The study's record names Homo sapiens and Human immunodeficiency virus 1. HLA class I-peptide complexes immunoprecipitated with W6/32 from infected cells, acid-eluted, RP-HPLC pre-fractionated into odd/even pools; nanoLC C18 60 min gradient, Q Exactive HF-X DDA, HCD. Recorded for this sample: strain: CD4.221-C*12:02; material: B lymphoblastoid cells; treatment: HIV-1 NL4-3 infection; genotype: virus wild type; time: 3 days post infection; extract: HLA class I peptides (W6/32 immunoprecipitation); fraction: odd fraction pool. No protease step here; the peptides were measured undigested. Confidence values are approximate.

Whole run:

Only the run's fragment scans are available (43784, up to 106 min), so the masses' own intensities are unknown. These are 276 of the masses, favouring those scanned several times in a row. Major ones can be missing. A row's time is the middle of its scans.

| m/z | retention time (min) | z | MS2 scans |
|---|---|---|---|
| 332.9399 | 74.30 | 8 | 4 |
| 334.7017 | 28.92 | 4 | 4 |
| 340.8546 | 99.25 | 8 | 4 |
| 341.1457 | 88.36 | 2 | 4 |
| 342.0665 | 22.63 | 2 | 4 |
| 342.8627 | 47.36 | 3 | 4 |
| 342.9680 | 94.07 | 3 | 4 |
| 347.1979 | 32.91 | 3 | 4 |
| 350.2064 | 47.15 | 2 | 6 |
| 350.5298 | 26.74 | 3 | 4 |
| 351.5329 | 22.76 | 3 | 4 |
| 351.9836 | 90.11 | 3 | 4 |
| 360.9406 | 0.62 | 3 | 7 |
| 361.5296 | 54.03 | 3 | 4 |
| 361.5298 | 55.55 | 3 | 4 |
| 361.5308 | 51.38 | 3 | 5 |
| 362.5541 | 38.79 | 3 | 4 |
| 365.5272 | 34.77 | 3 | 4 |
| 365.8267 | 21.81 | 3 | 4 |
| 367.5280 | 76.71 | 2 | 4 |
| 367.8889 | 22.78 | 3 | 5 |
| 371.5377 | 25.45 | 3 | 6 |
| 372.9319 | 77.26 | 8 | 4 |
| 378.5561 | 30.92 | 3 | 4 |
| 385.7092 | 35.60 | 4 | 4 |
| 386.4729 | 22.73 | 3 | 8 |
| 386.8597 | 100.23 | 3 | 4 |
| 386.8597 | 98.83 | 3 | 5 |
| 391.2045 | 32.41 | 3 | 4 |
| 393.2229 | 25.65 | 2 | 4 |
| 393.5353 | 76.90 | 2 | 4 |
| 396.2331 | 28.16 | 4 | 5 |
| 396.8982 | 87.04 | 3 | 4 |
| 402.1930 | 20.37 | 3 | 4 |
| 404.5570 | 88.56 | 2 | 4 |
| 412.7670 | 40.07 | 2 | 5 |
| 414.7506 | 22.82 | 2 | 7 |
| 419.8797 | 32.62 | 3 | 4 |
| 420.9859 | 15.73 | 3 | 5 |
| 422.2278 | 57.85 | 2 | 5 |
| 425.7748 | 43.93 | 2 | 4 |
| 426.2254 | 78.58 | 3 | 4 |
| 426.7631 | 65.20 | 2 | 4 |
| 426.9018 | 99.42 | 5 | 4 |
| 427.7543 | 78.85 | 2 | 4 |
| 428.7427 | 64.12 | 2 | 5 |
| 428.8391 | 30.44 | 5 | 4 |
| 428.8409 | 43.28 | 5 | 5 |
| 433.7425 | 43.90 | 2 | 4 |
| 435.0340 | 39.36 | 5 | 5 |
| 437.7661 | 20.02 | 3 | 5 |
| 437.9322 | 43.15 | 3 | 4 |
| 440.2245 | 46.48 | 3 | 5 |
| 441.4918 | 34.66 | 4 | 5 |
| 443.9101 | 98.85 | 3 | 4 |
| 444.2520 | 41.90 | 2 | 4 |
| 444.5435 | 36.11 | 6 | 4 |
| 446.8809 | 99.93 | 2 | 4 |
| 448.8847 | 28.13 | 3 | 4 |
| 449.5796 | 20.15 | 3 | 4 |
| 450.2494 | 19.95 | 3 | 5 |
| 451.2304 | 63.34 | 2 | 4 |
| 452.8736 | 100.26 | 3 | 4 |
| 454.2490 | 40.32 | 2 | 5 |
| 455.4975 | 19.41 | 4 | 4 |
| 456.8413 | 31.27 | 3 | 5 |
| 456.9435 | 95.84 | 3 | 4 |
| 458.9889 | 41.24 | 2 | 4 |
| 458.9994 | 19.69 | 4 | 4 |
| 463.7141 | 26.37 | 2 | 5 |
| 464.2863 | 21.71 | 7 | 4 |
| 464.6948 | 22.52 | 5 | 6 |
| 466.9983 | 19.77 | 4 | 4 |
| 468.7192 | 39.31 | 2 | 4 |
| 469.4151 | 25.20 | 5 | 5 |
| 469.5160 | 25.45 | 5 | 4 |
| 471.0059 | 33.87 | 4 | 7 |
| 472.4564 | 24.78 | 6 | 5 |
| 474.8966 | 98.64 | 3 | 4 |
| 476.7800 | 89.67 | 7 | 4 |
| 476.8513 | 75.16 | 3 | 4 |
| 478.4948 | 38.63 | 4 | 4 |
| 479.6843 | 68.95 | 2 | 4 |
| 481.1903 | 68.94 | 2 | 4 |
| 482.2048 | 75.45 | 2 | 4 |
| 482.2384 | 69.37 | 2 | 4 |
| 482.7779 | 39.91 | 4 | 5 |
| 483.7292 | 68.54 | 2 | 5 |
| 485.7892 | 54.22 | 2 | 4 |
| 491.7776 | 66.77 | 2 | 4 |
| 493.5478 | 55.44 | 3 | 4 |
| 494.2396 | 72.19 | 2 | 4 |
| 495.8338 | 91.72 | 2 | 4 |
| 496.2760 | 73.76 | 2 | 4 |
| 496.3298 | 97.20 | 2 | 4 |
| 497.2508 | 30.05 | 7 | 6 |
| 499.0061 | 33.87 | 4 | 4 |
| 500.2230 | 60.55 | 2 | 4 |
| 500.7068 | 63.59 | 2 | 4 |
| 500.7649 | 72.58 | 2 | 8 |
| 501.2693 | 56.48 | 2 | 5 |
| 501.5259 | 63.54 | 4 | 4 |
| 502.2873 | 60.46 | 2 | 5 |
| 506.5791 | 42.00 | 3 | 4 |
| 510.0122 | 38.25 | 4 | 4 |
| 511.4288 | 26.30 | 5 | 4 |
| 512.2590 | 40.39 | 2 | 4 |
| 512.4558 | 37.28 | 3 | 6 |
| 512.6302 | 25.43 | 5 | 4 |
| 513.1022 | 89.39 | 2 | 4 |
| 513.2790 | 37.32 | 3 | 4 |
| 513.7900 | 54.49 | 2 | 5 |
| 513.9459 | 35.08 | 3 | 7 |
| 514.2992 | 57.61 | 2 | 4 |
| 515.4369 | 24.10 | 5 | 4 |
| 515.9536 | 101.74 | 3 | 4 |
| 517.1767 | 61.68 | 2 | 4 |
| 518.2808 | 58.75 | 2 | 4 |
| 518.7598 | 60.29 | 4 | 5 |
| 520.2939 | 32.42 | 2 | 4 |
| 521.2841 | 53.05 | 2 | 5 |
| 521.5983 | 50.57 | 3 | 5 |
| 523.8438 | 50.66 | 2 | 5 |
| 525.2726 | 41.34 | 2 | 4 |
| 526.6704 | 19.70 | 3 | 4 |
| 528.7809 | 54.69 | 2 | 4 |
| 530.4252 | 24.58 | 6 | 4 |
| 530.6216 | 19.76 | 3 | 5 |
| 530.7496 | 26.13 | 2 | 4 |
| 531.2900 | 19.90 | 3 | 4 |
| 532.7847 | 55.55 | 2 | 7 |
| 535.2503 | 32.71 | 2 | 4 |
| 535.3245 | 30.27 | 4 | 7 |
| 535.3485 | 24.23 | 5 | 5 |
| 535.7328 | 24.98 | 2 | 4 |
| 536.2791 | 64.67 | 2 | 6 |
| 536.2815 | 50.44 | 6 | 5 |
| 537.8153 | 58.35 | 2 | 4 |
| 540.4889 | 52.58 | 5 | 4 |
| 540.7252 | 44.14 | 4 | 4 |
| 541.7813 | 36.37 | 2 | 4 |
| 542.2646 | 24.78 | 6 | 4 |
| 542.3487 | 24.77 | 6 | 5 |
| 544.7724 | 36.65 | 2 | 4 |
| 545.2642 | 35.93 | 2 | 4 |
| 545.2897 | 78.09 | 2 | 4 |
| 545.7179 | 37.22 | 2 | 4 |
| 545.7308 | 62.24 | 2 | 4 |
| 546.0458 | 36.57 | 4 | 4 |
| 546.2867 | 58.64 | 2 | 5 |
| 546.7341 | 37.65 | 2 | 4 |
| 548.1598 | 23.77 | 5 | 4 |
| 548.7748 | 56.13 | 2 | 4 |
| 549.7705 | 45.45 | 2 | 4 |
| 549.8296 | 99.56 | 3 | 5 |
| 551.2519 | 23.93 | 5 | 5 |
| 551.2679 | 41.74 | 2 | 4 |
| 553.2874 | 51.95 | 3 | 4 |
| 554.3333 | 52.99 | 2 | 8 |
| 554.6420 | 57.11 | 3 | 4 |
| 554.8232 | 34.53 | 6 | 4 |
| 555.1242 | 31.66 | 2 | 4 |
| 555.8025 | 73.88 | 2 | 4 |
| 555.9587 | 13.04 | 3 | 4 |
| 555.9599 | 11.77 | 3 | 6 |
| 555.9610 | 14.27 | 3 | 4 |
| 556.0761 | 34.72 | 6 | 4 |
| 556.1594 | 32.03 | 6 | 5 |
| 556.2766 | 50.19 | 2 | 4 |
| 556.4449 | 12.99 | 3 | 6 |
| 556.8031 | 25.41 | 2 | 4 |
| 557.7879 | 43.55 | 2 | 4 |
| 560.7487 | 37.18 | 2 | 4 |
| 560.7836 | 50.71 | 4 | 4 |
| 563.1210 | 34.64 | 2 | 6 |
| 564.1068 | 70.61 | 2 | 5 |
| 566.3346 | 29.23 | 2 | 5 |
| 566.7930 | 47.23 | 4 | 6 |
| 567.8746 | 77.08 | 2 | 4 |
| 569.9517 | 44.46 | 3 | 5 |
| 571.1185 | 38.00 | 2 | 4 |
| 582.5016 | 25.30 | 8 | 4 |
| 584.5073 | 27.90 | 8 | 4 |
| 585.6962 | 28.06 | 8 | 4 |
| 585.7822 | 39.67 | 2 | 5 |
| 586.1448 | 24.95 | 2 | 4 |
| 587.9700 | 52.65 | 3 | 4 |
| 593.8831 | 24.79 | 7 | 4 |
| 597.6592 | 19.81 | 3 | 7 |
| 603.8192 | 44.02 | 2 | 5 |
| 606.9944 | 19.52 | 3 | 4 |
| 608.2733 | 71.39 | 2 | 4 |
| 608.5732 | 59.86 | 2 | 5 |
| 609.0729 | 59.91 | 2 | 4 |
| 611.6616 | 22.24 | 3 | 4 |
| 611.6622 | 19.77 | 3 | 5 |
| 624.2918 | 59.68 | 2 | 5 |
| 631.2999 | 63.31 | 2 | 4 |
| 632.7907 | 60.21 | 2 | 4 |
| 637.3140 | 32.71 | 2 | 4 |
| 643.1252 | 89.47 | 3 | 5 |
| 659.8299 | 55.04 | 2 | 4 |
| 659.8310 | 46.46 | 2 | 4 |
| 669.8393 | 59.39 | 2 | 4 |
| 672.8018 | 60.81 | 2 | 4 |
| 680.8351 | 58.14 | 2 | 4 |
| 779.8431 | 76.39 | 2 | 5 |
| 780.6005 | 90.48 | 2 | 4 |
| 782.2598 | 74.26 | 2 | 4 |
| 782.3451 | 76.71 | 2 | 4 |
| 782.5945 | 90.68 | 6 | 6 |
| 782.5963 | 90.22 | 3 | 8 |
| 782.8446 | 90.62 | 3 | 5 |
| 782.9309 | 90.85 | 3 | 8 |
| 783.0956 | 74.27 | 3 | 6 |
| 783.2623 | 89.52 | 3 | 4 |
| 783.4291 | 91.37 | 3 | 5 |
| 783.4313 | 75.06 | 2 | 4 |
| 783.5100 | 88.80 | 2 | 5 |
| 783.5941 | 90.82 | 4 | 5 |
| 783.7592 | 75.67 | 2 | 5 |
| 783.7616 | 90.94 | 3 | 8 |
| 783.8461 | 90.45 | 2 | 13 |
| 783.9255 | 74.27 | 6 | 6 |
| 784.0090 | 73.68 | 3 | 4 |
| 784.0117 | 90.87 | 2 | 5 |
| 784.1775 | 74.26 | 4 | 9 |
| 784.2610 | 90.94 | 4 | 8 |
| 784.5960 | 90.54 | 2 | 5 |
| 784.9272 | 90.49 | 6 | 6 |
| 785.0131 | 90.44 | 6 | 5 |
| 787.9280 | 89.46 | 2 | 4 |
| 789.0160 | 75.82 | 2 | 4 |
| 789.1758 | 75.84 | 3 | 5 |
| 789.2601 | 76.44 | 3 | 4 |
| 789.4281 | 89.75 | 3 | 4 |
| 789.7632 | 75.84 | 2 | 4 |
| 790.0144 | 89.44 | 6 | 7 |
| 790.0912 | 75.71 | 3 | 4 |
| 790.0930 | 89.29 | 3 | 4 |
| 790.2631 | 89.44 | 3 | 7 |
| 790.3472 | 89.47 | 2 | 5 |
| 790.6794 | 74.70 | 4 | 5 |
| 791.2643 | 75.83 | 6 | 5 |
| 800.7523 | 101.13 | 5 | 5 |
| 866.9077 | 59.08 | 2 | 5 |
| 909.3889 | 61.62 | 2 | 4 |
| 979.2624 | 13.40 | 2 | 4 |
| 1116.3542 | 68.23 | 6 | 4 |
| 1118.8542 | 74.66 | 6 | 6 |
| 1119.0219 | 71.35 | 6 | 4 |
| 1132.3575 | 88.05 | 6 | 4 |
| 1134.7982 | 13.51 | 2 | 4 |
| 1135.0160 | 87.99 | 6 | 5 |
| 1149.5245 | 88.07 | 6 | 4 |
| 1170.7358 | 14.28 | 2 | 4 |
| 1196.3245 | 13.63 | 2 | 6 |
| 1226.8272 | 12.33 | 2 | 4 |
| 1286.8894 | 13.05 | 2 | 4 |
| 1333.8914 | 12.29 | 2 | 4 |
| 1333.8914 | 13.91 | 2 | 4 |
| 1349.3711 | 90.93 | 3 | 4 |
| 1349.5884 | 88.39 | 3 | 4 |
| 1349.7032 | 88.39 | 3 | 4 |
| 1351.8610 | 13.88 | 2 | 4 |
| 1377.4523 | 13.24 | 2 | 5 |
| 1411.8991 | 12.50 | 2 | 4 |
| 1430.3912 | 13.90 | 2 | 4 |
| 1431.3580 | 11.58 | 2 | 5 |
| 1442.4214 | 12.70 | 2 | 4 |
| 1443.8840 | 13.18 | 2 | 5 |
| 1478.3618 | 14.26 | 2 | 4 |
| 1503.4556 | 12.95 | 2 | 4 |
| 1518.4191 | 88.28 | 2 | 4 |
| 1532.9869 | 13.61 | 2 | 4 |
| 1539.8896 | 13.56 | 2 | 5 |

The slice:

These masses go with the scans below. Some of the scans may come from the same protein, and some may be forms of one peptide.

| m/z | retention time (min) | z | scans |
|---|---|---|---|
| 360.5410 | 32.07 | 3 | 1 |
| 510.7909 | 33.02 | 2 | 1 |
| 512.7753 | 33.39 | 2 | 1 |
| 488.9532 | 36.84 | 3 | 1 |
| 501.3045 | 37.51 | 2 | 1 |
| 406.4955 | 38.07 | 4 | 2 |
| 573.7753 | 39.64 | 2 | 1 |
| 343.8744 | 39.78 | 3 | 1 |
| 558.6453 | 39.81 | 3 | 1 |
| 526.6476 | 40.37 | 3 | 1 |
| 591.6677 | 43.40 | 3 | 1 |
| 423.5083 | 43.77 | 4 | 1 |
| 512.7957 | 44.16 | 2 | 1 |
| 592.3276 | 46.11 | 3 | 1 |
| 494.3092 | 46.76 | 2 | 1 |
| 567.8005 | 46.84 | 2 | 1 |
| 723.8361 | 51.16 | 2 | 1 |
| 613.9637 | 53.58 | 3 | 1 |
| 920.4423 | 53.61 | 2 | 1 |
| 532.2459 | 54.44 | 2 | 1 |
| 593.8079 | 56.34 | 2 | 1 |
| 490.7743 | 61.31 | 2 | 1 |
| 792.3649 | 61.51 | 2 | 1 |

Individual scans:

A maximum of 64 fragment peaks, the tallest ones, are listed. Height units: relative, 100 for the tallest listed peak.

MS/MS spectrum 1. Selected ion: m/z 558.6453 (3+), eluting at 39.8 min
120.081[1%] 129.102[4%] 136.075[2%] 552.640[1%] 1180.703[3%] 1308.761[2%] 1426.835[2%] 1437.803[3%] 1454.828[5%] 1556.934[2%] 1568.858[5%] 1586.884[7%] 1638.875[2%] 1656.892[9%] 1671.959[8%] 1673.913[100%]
Ion assignments:
- 120.081: immonium F
- 552.640: precursor-H2O^3
- 1180.703: b9-NH3
- 1308.761: b10-NH3
- 1426.835: a11
- 1437.803: b11-NH3
- 1454.828: b11
- 1568.858: b12
- 1673.913: precursor
Potential peptides:
- LRQLRNRLFQENS, probability 60%

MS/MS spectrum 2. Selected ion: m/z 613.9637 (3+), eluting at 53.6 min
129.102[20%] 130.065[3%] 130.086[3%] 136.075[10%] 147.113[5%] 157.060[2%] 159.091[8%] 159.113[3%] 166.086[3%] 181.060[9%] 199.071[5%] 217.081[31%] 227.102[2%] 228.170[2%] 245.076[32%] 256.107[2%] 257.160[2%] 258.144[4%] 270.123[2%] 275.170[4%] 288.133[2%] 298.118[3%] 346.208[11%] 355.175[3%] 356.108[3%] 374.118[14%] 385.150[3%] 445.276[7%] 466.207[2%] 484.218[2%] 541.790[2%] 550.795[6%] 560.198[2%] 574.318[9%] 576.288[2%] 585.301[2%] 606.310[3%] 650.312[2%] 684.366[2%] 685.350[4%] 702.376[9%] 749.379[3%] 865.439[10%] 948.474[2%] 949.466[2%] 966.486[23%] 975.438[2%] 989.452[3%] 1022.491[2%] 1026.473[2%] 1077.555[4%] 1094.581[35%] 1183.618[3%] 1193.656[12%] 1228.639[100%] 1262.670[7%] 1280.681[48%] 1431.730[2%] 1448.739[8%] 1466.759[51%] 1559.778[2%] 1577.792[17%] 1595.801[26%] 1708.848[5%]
Ion assignments:
- 129.102: y1-H2O
- 130.086: y1-NH3
- 136.075: immonium Y
- 147.113: y1
- 159.091: immonium W
- 217.081: a2
- 228.170: internal-VK
- 245.076: b2
- 257.160: y2-H2O
- 258.144: y2-NH3
- 275.170: y2
- 346.208: y3
- 356.108: b3-H2O
- 374.118: b3
- 445.276: y4
- 560.198: b4
- 574.318: y5
- 684.366: y6-H2O
- 685.350: y6-NH3
- 702.376: y6
- 865.439: y7
- 948.474: y8-H2O
- 949.466: y8-NH3
- 966.486: y8
- 975.438: b8
- 1077.555: y9-NH3
- 1094.581: y9
- 1193.656: y10
- 1262.670: y11-H2O
- 1280.681: y11
- 1448.739: y12-H2O
- 1466.759: y12
- 1577.792: y13-H2O
- 1595.801: y13
Potential peptides:
- DEEWSVKTYQEVAQK, probability 99%

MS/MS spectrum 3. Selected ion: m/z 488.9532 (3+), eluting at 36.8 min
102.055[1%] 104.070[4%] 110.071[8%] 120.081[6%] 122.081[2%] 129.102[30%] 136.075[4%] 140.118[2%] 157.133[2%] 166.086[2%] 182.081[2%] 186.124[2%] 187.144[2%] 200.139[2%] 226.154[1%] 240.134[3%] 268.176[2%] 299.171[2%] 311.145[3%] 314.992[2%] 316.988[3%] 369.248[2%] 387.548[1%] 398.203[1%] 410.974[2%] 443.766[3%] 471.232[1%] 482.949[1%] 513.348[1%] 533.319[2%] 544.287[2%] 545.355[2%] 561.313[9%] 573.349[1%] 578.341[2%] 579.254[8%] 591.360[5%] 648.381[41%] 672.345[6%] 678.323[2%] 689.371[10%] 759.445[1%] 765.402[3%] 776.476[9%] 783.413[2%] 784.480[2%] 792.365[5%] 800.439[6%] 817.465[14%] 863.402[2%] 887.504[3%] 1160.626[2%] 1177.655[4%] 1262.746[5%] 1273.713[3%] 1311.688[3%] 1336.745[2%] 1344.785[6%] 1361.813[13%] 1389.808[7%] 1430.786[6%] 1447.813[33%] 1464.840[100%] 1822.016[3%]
Ion assignments:
- 102.055: immonium E
- 120.081: immonium F
- 268.176: b2-NH3
- 482.949: precursor-H2O^3
- 533.319: a4
- 544.287: b4-NH3
- 561.313: b4
- 591.360: y5
- 648.381: y6
- 672.345: b5-NH3
- 689.371: b5
- 759.445: y7-NH3
- 776.476: y7
- 800.439: b6-NH3
- 817.465: b6
- 887.504: y8-NH3
- 1160.626: b9-NH3
- 1177.655: b9
- 1273.713: b10-NH3
- 1336.745: y11
- 1361.813: a11
- 1389.808: b11
- 1464.840: precursor
Potential peptides:
- KRFEQKGFRLVG, probability 99%

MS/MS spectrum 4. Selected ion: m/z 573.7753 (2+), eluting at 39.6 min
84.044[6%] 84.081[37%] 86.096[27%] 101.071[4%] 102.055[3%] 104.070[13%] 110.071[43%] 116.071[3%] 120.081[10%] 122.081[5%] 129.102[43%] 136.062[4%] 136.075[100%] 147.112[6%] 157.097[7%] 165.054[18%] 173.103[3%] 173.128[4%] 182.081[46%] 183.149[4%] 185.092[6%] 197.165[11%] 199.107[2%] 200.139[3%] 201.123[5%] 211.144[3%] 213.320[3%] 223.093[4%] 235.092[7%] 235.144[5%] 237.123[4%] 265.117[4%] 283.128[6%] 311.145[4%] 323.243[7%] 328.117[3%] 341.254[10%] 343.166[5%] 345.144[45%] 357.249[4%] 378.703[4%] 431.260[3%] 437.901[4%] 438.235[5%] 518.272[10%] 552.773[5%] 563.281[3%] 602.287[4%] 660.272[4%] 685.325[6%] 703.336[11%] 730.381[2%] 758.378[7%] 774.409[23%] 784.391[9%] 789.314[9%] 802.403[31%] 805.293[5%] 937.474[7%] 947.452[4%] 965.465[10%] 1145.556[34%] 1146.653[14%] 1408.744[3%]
Ion assignments:
- 84.044: immonium E-H2O
- 101.071: immonium Q
- 102.055: immonium E
- 136.075: immonium Y
- 182.081: y1
- 343.166: b6-H2O^2
- 345.144: y2
- 602.287: b5
- 685.325: b6-H2O
- 703.336: b6
- 774.409: a7
- 784.391: b7-H2O
- 802.403: b7
- 937.474: a8
- 947.452: b8-H2O
- 965.465: b8
Potential peptides:
- TSREQTVYY, probability 99%

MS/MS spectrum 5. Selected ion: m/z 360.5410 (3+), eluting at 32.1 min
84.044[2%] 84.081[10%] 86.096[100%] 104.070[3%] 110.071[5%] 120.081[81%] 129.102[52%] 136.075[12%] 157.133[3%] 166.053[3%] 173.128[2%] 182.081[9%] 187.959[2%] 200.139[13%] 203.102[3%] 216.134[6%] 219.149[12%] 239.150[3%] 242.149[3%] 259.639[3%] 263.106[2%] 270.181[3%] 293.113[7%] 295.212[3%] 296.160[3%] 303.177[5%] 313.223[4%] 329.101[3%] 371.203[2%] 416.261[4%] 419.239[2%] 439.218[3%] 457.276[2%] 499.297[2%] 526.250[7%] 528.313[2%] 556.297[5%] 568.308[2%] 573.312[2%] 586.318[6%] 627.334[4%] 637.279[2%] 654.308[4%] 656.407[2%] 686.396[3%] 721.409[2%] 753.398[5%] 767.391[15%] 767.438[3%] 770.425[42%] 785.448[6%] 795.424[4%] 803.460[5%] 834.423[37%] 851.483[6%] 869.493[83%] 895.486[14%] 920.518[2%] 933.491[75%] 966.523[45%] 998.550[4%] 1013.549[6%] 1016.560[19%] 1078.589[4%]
Ion assignments:
- 84.044: immonium E-H2O
- 84.081: immonium K-NH3
- 86.096: immonium L/I
- 136.075: immonium Y
- 157.133: a2
- 182.081: y1
- 293.113: y2-H2O
- 295.212: b3-H2O
- 313.223: b3
- 439.218: y3
- 457.276: internal-KLQS
- 526.250: y4
- 637.279: y5-NH3
- 654.308: y5
- 767.391: y6
- 895.486: y7
- 966.523: y8
Potential peptides:
- IAKLQSKEY, probability 99%

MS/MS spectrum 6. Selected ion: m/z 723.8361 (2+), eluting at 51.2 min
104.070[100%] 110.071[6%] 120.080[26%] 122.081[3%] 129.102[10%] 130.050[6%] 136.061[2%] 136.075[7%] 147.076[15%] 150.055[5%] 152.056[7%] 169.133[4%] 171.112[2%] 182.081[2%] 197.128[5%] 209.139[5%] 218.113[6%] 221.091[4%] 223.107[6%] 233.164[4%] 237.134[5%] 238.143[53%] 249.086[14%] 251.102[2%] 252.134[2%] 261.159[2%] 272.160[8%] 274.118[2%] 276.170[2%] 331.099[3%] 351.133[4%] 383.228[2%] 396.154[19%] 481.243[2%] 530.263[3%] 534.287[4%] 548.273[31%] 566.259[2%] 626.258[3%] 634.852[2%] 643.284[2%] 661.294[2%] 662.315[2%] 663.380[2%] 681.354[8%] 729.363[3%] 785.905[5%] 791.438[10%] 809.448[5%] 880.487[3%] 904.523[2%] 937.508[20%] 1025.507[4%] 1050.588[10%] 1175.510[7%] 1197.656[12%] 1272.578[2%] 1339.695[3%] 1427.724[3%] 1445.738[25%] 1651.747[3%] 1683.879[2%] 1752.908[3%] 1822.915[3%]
Ion assignments:
- 120.080: immonium F
- 136.075: immonium Y
- 223.107: a2
- 251.102: b2
- 272.160: y3
- 530.263: y5-H2O
- 548.273: y5
- 1175.510: b10
Potential peptides:
- SYGYQGRSFEPVG, probability 90%

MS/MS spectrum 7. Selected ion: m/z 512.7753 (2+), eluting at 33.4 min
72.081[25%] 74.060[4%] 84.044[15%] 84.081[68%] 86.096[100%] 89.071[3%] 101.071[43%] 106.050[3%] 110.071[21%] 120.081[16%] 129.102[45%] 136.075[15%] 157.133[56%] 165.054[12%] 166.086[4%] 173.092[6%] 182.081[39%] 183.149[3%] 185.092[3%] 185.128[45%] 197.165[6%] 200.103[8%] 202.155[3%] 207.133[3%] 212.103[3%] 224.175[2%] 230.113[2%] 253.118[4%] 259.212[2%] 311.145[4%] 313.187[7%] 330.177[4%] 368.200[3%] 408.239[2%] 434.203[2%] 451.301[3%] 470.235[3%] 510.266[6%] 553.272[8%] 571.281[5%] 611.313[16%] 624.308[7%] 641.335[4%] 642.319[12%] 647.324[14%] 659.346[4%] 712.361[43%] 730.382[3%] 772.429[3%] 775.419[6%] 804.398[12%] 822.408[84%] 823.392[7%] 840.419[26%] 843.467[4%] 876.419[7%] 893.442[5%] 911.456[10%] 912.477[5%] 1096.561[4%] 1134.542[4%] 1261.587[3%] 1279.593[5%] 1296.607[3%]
Ion assignments:
- 74.060: immonium T
- 84.044: immonium Q-NH3
- 86.096: immonium L/I
- 101.071: immonium Q
- 136.075: immonium Y
- 157.133: a2
- 173.092: internal-TA
- 182.081: y1
- 185.128: b2
- 200.103: internal-AQ
- 212.103: internal-QT-H2O
- 230.113: internal-QT
- 253.118: y2
- 313.187: b3
- 510.266: y4
- 611.313: y5
- 712.361: y6
- 772.429: b7
- 822.408: y7-H2O
- 823.392: y7-NH3
- 840.419: y7
- 843.467: b8
- 893.442: y8-H2O
- 911.456: y8
Potential peptides:
- LAQTTRTAY, probability 99%

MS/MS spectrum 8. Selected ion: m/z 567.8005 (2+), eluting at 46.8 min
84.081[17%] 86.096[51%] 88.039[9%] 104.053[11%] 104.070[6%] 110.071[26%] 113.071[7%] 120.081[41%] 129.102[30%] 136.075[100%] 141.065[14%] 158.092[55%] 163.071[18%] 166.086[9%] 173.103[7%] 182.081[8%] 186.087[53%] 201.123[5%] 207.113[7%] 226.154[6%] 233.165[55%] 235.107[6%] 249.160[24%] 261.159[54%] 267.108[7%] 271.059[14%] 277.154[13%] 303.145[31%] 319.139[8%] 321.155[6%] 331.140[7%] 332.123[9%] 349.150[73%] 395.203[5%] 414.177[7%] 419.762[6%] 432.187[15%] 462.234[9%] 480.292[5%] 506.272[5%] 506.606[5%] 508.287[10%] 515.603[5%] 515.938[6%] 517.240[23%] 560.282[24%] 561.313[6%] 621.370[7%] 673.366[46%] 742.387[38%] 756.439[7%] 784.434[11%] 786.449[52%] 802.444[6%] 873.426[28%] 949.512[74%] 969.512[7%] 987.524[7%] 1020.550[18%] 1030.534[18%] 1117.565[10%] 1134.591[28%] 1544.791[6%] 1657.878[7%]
Ion assignments:
- 84.081: immonium K-NH3
- 86.096: immonium L/I
- 110.071: immonium H
- 120.081: immonium F
- 136.075: immonium Y
- 158.092: a2
- 166.086: y1
- 186.087: b2
- 207.113: internal-AY-CO
- 235.107: internal-AY
- 249.160: internal-YI-CO
- 267.108: internal-EH
- 277.154: internal-YI
- 303.145: y2
- 321.155: a3
- 331.140: b3-H2O
- 332.123: b3-NH3
- 349.150: b3
- 395.203: internal-KEH
- 414.177: y3-H2O
- 432.187: y3
- 462.234: b4
- 508.287: internal-IKEH
- 560.282: y4
- 673.366: y5
- 786.449: y6
- 949.512: y7
- 969.512: b8
- 1020.550: y8
- 1134.591: precursor
Potential peptides:
- NAYIIKEHF, probability 99%

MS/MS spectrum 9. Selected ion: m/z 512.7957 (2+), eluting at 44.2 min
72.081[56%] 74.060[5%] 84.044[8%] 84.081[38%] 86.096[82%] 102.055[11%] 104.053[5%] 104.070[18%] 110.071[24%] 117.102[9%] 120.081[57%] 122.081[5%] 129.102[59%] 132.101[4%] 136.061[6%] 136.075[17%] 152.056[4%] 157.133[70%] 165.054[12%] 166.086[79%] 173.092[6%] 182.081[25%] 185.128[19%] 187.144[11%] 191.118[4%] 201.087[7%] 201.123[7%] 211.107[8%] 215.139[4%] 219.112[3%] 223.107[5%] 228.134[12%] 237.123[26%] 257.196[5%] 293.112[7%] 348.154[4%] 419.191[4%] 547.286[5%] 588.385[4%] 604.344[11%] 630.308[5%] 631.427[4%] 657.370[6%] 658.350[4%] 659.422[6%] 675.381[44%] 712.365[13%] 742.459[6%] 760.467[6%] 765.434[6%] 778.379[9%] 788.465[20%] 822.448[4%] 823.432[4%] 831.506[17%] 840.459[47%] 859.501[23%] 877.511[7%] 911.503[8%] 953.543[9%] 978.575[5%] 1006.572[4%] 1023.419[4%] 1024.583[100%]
Ion assignments:
- 84.044: immonium E-H2O
- 84.081: immonium K-NH3
- 86.096: immonium L/I
- 102.055: immonium E
- 120.081: immonium F
- 157.133: a2
- 166.086: y1
- 173.092: internal-AE-CO
- 185.128: b2
- 201.087: internal-AE
- 219.112: y2-H2O
- 237.123: y2
- 257.196: internal-KK
- 348.154: y3-H2O
- 419.191: y4-H2O
- 588.385: b5
- 631.427: a6
- 659.422: b6
- 712.365: y6
- 760.467: a7
- 788.465: b7
- 822.448: y7-H2O
- 823.432: y7-NH3
- 831.506: a8
- 840.459: y7
- 859.501: b8
- 953.543: y8
- 1024.583: precursor
Potential peptides:
- AIKKFAEAF, probability 99%

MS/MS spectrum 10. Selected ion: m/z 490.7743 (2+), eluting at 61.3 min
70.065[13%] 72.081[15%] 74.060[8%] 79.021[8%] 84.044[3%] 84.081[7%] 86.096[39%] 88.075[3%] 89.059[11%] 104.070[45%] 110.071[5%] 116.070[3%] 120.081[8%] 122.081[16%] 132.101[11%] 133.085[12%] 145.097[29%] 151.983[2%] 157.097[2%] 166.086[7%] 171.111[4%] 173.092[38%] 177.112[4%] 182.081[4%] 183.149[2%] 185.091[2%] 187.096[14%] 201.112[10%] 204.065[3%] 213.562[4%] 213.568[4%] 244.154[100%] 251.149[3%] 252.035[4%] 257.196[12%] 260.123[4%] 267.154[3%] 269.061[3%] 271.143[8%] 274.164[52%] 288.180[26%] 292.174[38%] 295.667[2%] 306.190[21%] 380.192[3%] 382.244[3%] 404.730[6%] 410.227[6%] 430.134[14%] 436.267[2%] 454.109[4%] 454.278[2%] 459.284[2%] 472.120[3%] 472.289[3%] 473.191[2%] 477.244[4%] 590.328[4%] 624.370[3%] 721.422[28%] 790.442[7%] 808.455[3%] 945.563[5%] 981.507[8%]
Ion assignments:
- 70.065: immonium P
- 74.060: a1
- 84.044: immonium E-H2O
- 86.096: immonium L/I
- 110.071: immonium H
- 132.101: y1
- 145.097: a2
- 173.092: b2
- 260.123: b3
- 380.192: internal-LEH
- 382.244: y3
- 404.730: y7^2
- 477.244: internal-PLEH
- 590.328: internal-PLEHI
- 624.370: y5
- 721.422: y6
- 790.442: y7-H2O
- 808.455: y7
Potential peptides:
- TASPLEHIL, probability 99%

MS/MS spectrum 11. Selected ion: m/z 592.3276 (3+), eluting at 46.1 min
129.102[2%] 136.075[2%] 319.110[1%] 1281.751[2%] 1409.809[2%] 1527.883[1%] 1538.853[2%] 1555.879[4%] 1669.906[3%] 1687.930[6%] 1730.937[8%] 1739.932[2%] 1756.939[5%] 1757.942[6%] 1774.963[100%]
Ion assignments:
- 1281.751: b10-NH3
- 1409.809: b11-NH3
- 1527.883: a12
- 1538.853: b12-NH3
- 1555.879: b12
- 1669.906: b13
- 1774.963: precursor
Potential peptides:
- TLRQLRNRLFQENS, probability 60%

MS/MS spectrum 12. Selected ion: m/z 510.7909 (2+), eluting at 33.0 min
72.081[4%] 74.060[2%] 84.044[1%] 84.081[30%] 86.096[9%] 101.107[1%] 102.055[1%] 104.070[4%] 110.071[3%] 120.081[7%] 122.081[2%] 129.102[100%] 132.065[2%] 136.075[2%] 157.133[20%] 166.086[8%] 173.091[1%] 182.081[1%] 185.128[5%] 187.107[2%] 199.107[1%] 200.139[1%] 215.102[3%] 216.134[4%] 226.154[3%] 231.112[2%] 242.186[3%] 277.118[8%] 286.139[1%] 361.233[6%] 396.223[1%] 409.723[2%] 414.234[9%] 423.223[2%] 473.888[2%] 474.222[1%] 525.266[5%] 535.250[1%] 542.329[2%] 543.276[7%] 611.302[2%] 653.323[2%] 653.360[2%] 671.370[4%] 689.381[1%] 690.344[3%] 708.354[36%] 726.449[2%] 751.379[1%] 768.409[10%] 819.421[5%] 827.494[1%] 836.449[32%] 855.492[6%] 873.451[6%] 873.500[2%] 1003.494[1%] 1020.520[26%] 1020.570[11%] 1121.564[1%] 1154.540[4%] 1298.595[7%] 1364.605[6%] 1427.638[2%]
Ion assignments:
- 74.060: immonium T
- 84.044: immonium E-H2O
- 84.081: immonium K-NH3
- 86.096: immonium L/I
- 101.107: immonium K
- 102.055: immonium E
- 120.081: immonium F
- 157.133: a2
- 166.086: y1
- 185.128: b2
- 277.118: y2-H2O
- 286.139: internal-PTS
- 409.723: y7-H2O^2
- 414.234: internal-KPTS
- 423.223: y3
- 543.276: internal-PTSKE
- 611.302: y5
- 690.344: y6-H2O
- 708.354: y6
- 726.449: b7
- 819.421: y7-NH3
- 827.494: a8
- 836.449: y7
- 855.492: b8
- 1020.570: precursor
Potential peptides:
- AIKPTSKEF, probability 99%

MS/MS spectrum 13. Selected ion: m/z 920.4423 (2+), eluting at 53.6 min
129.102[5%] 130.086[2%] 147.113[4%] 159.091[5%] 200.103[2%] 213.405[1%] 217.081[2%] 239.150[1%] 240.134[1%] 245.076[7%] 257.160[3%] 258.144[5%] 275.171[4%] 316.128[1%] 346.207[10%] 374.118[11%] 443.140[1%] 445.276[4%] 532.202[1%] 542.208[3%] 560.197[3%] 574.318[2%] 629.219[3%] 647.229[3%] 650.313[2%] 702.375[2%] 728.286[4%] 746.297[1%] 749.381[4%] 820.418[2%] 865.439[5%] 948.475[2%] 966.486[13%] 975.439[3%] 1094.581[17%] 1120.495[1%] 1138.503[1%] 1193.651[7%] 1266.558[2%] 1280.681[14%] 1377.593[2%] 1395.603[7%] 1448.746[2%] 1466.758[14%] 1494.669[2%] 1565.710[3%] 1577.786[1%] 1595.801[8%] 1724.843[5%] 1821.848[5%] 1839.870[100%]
Same neutral mass as scan 2, in a different charge state and at about the same time. The peaks in common include scan 2's y6, y7, y8, y9, y10, y11, y12 and y13.
Ion assignments:
- 129.102: y1-H2O
- 130.086: y1-NH3
- 147.113: y1
- 159.091: immonium W
- 200.103: internal-AQ
- 217.081: a2
- 245.076: b2
- 257.160: y2-H2O
- 258.144: y2-NH3
- 275.171: y2
- 316.128: internal-EW
- 346.207: y3
- 374.118: b3
- 445.276: y4
- 532.202: a4
- 560.197: b4
- 574.318: y5
- 629.219: b5-H2O
- 647.229: b5
- 702.375: y6
- 728.286: b6-H2O
- 746.297: b6
- 865.439: y7
- 948.475: y8-H2O
- 966.486: y8
- 975.439: b8
- 1094.581: y9
- 1120.495: b9-H2O
- 1138.503: b9
- 1193.651: y10
- 1266.558: b10
- 1280.681: y11
- 1377.593: b11-H2O
- 1395.603: b11
- 1448.746: y12-H2O
- 1466.758: y12
- 1494.669: b12
- 1565.710: b13
- 1577.786: y13-H2O
- 1595.801: y13
- 1724.843: y14
- 1839.870: precursor
Potential peptides:
- DEEWSVKTYQEVAQK, probability 99%

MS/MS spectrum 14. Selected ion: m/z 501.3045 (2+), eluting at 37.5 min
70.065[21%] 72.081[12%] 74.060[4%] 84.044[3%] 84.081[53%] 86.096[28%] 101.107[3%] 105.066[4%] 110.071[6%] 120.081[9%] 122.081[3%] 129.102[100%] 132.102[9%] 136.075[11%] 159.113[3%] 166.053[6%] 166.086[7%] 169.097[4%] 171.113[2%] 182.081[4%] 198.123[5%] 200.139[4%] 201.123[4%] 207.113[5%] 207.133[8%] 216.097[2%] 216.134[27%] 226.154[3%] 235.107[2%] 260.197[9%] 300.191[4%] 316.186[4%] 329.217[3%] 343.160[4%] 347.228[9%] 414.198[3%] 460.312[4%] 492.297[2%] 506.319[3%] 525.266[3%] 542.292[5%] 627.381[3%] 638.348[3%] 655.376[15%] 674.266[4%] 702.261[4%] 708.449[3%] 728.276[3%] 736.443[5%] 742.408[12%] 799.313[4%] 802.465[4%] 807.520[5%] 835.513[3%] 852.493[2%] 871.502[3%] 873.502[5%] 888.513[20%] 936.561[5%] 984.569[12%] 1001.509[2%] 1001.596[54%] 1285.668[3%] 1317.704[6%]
Ion assignments:
- 72.081: immonium V
- 84.044: immonium E-H2O
- 84.081: immonium K-NH3
- 86.096: immonium L/I
- 101.107: a1
- 132.102: y1
- 200.139: b2
- 260.197: y2
- 300.191: internal-VIS
- 329.217: y3-H2O
- 343.160: internal-NEV
- 347.228: y3
- 414.198: internal-ANEV
- 460.312: y4
- 492.297: precursor-H2O^2
- 525.266: b5-NH3
- 542.292: b5
- 627.381: a6
- 638.348: b6-NH3
- 655.376: b6
- 742.408: b7
- 802.465: y7
- 852.493: b8-H2O
- 873.502: y8
- 1001.596: precursor
Potential peptides:
- KANEVISKL, probability 99%

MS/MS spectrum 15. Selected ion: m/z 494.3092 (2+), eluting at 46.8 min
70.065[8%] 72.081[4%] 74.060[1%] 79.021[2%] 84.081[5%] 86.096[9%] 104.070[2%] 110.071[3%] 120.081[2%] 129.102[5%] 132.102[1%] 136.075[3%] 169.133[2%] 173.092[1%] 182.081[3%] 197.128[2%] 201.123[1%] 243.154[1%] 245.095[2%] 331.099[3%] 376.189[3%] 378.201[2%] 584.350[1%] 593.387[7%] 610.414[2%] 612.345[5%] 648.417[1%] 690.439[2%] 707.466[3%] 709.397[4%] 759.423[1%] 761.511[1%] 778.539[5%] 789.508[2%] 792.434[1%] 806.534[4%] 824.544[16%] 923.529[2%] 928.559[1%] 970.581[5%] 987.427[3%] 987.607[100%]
Ion assignments:
- 70.065: immonium P
- 72.081: immonium V
- 86.096: immonium L/I
- 136.075: immonium Y
- 182.081: y1
- 378.201: y3
- 593.387: b5-NH3
- 610.414: b5
- 690.439: b6-NH3
- 707.466: b6
- 778.539: a7
- 789.508: b7-NH3
- 806.534: b7
- 987.607: precursor
Potential peptides:
- RARLLPVY, probability 90%

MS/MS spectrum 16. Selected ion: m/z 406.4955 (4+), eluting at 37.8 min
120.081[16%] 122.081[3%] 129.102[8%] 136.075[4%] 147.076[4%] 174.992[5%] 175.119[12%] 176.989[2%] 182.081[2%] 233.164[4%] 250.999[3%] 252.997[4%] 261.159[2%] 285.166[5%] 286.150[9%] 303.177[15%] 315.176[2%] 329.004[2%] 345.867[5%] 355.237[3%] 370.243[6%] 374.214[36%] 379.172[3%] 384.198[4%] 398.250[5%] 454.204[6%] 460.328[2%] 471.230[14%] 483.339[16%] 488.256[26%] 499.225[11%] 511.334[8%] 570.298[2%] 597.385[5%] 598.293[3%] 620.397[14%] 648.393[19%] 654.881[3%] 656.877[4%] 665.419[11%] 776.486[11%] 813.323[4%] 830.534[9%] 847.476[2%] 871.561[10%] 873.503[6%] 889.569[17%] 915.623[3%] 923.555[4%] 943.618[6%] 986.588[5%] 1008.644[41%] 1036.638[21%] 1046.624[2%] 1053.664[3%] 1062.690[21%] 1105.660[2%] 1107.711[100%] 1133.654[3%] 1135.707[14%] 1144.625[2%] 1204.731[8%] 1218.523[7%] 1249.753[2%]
Ion assignments:
- 120.081: immonium F
- 175.119: y1
- 285.166: b3
- 286.150: y2-NH3
- 303.177: y2
- 374.214: y3
- 398.250: b4
- 471.230: y4-NH3
- 483.339: a5
- 488.256: y4
- 511.334: b5
- 570.298: y5-NH3
- 620.397: a6
- 648.393: b6
- 776.486: b7
- 847.476: y7
- 871.561: b8-H2O
- 889.569: b8
- 1008.644: a9
- 1036.638: b9
- 1107.711: a10
- 1135.707: b10
- 1249.753: b11
Potential peptides:
- AGRIIHKLFVNAQR, probability 99%

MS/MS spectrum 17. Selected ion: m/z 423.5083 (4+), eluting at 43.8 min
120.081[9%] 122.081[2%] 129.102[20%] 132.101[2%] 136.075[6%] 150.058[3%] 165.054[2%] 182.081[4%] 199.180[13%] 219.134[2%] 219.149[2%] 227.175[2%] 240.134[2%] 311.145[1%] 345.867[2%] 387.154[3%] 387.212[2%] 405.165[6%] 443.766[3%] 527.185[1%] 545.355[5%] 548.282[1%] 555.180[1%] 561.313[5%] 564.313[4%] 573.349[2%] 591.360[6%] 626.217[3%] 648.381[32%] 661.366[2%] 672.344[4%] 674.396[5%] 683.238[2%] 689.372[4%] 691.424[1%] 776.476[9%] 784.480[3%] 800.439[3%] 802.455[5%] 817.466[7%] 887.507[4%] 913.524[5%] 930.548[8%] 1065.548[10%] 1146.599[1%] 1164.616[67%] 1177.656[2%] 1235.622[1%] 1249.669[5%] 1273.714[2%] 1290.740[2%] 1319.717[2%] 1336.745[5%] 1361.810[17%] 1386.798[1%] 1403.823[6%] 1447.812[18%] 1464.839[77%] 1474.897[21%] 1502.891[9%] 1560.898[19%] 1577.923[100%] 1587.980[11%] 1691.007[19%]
Against scan 3, the neutral mass is about 226.17 Da heavier. Recurring here: scan 3's y5, y6, y7 and y11. Shifted by that mass: that scan's b9 to 1403.823 (b11 here).
Ion assignments:
- 120.081: immonium F
- 199.180: a2
- 227.175: b2
- 545.355: internal-IKRF
- 561.313: internal-KRFE
- 591.360: y5
- 648.381: y6
- 776.476: y7
- 887.507: y8-NH3
- 1319.717: y11-NH3
- 1336.745: y11
- 1386.798: b11-NH3
- 1403.823: b11
- 1447.812: y12-NH3
- 1464.839: y12
- 1560.898: y13-NH3
- 1577.923: y13
- 1691.007: precursor
Potential peptides:
- IIKRFEQKGFRLVG, probability 75%
- IKRFEQKGFRLVGL, probability 25%
More than one peptide fits the precursor and some of the fragments.

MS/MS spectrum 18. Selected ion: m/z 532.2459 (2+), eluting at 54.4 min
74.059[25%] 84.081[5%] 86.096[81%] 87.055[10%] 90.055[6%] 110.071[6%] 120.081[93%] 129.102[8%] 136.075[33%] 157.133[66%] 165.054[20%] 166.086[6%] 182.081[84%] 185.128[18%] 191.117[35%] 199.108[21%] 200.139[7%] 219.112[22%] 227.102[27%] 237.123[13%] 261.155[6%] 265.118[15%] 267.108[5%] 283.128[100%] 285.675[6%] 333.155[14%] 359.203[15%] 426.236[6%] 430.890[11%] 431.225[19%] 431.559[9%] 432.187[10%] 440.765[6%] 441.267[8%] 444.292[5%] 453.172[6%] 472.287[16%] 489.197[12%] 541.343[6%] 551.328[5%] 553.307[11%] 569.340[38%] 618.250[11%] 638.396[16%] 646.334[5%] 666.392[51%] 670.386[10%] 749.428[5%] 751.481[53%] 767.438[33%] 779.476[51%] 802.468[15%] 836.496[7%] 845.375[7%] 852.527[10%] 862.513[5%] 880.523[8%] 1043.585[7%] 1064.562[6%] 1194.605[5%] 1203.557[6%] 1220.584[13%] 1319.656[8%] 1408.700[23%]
Ion assignments:
- 86.096: immonium L/I
- 87.055: immonium N
- 110.071: immonium H
- 120.081: immonium F
- 166.086: y1
- 191.117: a2
- 219.112: b2
- 333.155: b3
- 432.187: y3
- 453.172: internal-GEHE
- 618.250: y5
- 845.375: y7
Potential peptides:
- FANLGEHEF, probability 98%
Likely interfering peptide: TTRLPPITY, 2+, precursor 531.30. Ions: y1 182.081, y2 283.128, b3 359.203, b4 472.287, b5 569.340, b6 666.392, b7 779.476, b8 880.523

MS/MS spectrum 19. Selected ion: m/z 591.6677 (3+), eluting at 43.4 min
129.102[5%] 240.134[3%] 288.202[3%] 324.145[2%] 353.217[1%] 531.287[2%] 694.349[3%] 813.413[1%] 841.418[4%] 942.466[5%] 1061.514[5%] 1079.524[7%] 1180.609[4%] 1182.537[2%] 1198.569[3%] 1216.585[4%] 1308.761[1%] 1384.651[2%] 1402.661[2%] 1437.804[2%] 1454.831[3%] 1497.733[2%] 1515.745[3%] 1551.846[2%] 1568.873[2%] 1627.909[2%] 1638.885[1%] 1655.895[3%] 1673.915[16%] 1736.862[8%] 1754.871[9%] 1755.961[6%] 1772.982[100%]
Ion assignments:
- 1308.761: b10-NH3
- 1437.804: b11-NH3
- 1454.831: b11
- 1551.846: b12-NH3
- 1568.873: b12
- 1627.909: a13
- 1638.885: b13-NH3
- 1655.895: b13
- 1772.982: precursor
Potential peptides:
- LRQLRNRLFQENSV, probability 60%

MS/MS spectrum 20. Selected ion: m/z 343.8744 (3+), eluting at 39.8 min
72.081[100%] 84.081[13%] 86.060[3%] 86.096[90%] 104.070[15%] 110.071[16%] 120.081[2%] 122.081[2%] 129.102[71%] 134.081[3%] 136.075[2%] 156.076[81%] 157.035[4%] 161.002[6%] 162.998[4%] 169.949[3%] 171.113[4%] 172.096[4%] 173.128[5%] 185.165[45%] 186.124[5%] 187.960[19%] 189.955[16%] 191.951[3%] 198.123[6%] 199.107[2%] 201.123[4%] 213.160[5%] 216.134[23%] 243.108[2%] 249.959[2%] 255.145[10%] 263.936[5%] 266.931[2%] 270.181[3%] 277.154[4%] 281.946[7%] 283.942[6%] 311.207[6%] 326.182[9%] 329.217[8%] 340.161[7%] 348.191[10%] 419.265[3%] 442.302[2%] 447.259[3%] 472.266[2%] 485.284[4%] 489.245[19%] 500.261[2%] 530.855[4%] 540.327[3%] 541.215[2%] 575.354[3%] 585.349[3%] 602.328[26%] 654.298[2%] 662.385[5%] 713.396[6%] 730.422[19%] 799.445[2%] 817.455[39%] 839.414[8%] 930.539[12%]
Ion assignments:
- 72.081: immonium V
- 84.081: immonium K-NH3
- 86.096: immonium L/I
- 110.071: immonium H
- 136.075: immonium Y
- 156.076: y1
- 171.113: internal-AV
- 173.128: internal-IS-CO
- 185.165: a2
- 198.123: internal-SK-H2O
- 201.123: internal-IS
- 213.160: b2
- 216.134: internal-SK
- 255.145: y2
- 277.154: internal-LY
- 311.207: internal-ISK-H2O
- 326.182: y3
- 329.217: internal-ISK
- 348.191: internal-LYA
- 442.302: internal-ISKL
- 447.259: internal-LYAV
- 489.245: y4
- 602.328: y5
- 713.396: y6-NH3
- 730.422: y6
- 799.445: y7-H2O
- 817.455: y7
- 930.539: y8
Potential peptides:
- VISKLYAVH, probability 99%

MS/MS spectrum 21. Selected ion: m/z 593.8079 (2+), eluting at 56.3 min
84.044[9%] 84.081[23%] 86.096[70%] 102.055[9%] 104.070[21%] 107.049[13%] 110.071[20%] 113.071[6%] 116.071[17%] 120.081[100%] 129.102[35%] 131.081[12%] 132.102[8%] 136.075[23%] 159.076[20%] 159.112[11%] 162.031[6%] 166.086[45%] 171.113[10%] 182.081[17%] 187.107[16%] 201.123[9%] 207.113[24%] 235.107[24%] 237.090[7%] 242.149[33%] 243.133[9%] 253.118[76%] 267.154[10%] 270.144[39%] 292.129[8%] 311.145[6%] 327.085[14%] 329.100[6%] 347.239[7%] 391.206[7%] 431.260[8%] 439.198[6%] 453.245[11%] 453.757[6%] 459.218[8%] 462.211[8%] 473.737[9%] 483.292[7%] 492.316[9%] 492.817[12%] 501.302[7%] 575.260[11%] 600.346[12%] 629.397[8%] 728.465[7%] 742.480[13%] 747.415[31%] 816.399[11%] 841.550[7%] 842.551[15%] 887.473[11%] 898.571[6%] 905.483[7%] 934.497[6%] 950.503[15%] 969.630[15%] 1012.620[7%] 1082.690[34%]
Ion assignments:
- 84.044: immonium Q-NH3
- 84.081: immonium K-NH3
- 120.081: immonium F
- 159.112: a2
- 166.086: y1
- 187.107: b2
- 235.107: y2-H2O
- 242.149: b5-H2O^2
- 253.118: y2
- 292.129: internal-GFS
- 439.198: y4-H2O
- 483.292: b5-H2O
- 501.302: b5
- 934.497: b9
Potential peptides:
- VSKSVTQGFSF, probability 90%

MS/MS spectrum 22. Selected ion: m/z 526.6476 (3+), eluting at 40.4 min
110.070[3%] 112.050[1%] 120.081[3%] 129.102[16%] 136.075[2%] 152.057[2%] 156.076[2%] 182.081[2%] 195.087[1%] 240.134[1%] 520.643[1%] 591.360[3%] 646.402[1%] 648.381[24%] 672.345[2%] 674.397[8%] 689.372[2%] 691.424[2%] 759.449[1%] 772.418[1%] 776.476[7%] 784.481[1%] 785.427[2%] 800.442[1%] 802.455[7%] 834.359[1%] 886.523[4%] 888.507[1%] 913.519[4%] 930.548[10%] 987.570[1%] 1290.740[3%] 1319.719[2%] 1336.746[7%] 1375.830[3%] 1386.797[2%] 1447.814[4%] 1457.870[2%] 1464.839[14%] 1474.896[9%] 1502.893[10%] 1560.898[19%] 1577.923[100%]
Against scan 3, this peptide measures about 113.08 Da heavier. Recurring here: scan 3's y5, y6, y7 and y11. Moved by the same mass: scan 3's b4 to 674.397 (b5 here), b5 to 802.455 (b6 here), b6 to 930.548 (b7 here), b9 to 1290.740 (b10 here), b11 to 1502.893 (b12 here).
Ion assignments:
- 120.081: immonium F
- 520.643: precursor-H2O^3
- 591.360: y5
- 646.402: a5
- 648.381: y6
- 674.397: b5
- 759.449: y7-NH3
- 776.476: y7
- 785.427: b6-NH3
- 802.455: b6
- 913.519: b7-NH3
- 930.548: b7
- 987.570: b8
- 1290.740: b10
- 1319.719: y11-NH3
- 1336.746: y11
- 1386.797: b11-NH3
- 1447.814: y12-NH3
- 1464.839: y12
- 1474.896: a12
- 1502.893: b12
- 1577.923: precursor
Potential peptides:
- IKRFEQKGFRLVG, probability 99%

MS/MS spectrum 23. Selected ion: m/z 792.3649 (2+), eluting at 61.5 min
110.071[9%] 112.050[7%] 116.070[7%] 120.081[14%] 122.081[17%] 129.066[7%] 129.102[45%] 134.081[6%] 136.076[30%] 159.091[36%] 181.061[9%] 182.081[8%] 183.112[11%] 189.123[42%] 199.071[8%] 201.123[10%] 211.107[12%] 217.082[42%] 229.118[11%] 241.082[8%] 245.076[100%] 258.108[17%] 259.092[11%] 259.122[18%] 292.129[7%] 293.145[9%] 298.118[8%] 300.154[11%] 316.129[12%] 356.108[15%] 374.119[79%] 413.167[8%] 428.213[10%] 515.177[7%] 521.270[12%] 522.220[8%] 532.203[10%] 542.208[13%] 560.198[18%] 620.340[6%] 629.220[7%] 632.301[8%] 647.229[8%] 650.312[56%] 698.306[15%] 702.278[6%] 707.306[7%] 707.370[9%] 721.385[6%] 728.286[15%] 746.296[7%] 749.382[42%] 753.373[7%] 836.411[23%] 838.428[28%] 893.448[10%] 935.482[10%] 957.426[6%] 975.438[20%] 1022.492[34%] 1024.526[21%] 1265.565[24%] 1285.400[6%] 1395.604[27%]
Against scan 2, this peptide measures about 256.15 Da lighter. The peaks in common include that scan's b2, b3, b4 and b8. Moved by the same mass: scan 2's y4 to 189.123 (y2 here), y9 to 838.428 (y7 here), y11 to 1024.526 (y9 here).
Ion assignments:
- 136.076: immonium Y
- 159.091: immonium W
- 189.123: y2
- 201.123: internal-EV-CO
- 211.107: internal-EV-H2O
- 217.082: a2
- 229.118: internal-EV
- 241.082: internal-EE-H2O
- 245.076: b2
- 258.108: internal-QE
- 259.092: internal-EE
- 292.129: internal-YQ
- 298.118: internal-EW-H2O
- 300.154: y3-H2O
- 316.129: internal-EW
- 356.108: b3-H2O
- 374.119: b3
- 428.213: y4-H2O
- 521.270: internal-KTYQ
- 522.220: internal-TYQE
- 532.203: a4
- 560.198: b4
- 629.220: b5-H2O
- 647.229: b5
- 698.306: b11^2
- 728.286: b6-H2O
- 746.296: b6
- 838.428: y7
- 957.426: b8-H2O
- 975.438: b8
- 1024.526: y9
- 1395.604: b11
Potential peptides:
- DEEWSVKTYQEVA, probability 99%

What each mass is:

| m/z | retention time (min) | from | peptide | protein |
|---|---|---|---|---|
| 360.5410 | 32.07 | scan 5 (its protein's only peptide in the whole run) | IAKLQSKEY | DHX15 (rests on one peptide) |
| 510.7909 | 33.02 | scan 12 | AIKPTSKEF | DIDO1 |
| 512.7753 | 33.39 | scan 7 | LAQTTRTAY | CCT8 |
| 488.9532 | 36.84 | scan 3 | KRFEQKGFRLVG | NME1 |
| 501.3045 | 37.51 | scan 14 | KANEVISKL | CCT8 |
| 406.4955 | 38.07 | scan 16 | AGRIIHKLFVNAQR | RAB3GAP1 |
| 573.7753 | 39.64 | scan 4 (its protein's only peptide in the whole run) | TSREQTVYY | PMPCB (rests on one peptide) |
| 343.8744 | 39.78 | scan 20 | VISKLYAVH | CCT8 |
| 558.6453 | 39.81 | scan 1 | LRQLRNRLFQENS (uncertain) | ATP6AP2, if the peptide is right |
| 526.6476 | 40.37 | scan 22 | IKRFEQKGFRLVG | NME1 |
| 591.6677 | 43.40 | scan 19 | LRQLRNRLFQENSV (uncertain) | ATP6AP2, if the peptide is right |
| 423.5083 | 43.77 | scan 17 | IIKRFEQKGFRLVG (uncertain) | NME1, if the peptide is right |
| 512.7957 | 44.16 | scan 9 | AIKKFAEAF | CCT8 |
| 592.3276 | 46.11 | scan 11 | TLRQLRNRLFQENS (uncertain) | ATP6AP2, if the peptide is right |
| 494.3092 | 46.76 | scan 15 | RARLLPVY | ADA2 |
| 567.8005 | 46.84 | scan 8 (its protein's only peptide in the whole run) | NAYIIKEHF | RMDN1 (rests on one peptide) |
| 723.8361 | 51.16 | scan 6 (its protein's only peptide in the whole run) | SYGYQGRSFEPVG | SIDT2 (rests on one peptide) |
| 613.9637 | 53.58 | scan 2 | DEEWSVKTYQEVAQK | ADA2 |
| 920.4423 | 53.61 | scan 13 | DEEWSVKTYQEVAQK | ADA2 |
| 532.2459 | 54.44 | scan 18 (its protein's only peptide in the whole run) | FANLGEHEF | SAE1 (rests on one peptide) |
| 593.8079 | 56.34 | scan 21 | VSKSVTQGFSF | SEPTIN8 |
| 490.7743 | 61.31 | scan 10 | TASPLEHIL | DIDO1 |
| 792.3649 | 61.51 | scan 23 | DEEWSVKTYQEVA | ADA2 |

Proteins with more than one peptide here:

- Scans 2, 13, 15 and 23: 3 peptides of Adenosine deaminase 2 (ADA2, Q9NZK5). These scans cover residues 246-253 and 261-275 of its 511 residues.
- Scans 3 and 22: 2 peptides of Nucleoside diphosphate kinase A (NME1, P15531). These scans cover residues 25-37 of its 152 residues. Scan 17 may belong here too.
- Scans 7, 9, 14 and 20: 4 peptides of T-complex protein 1 subunit theta (CCT8, P50990). These scans cover residues 39-47, 437-445 and 459-471 of its 548 residues.
- Scans 10 and 12: 2 peptides of Death-inducer obliterator 1 (DIDO1, Q9BTC0). These scans cover residues 15-23 and 1310-1318 of its 2240 residues.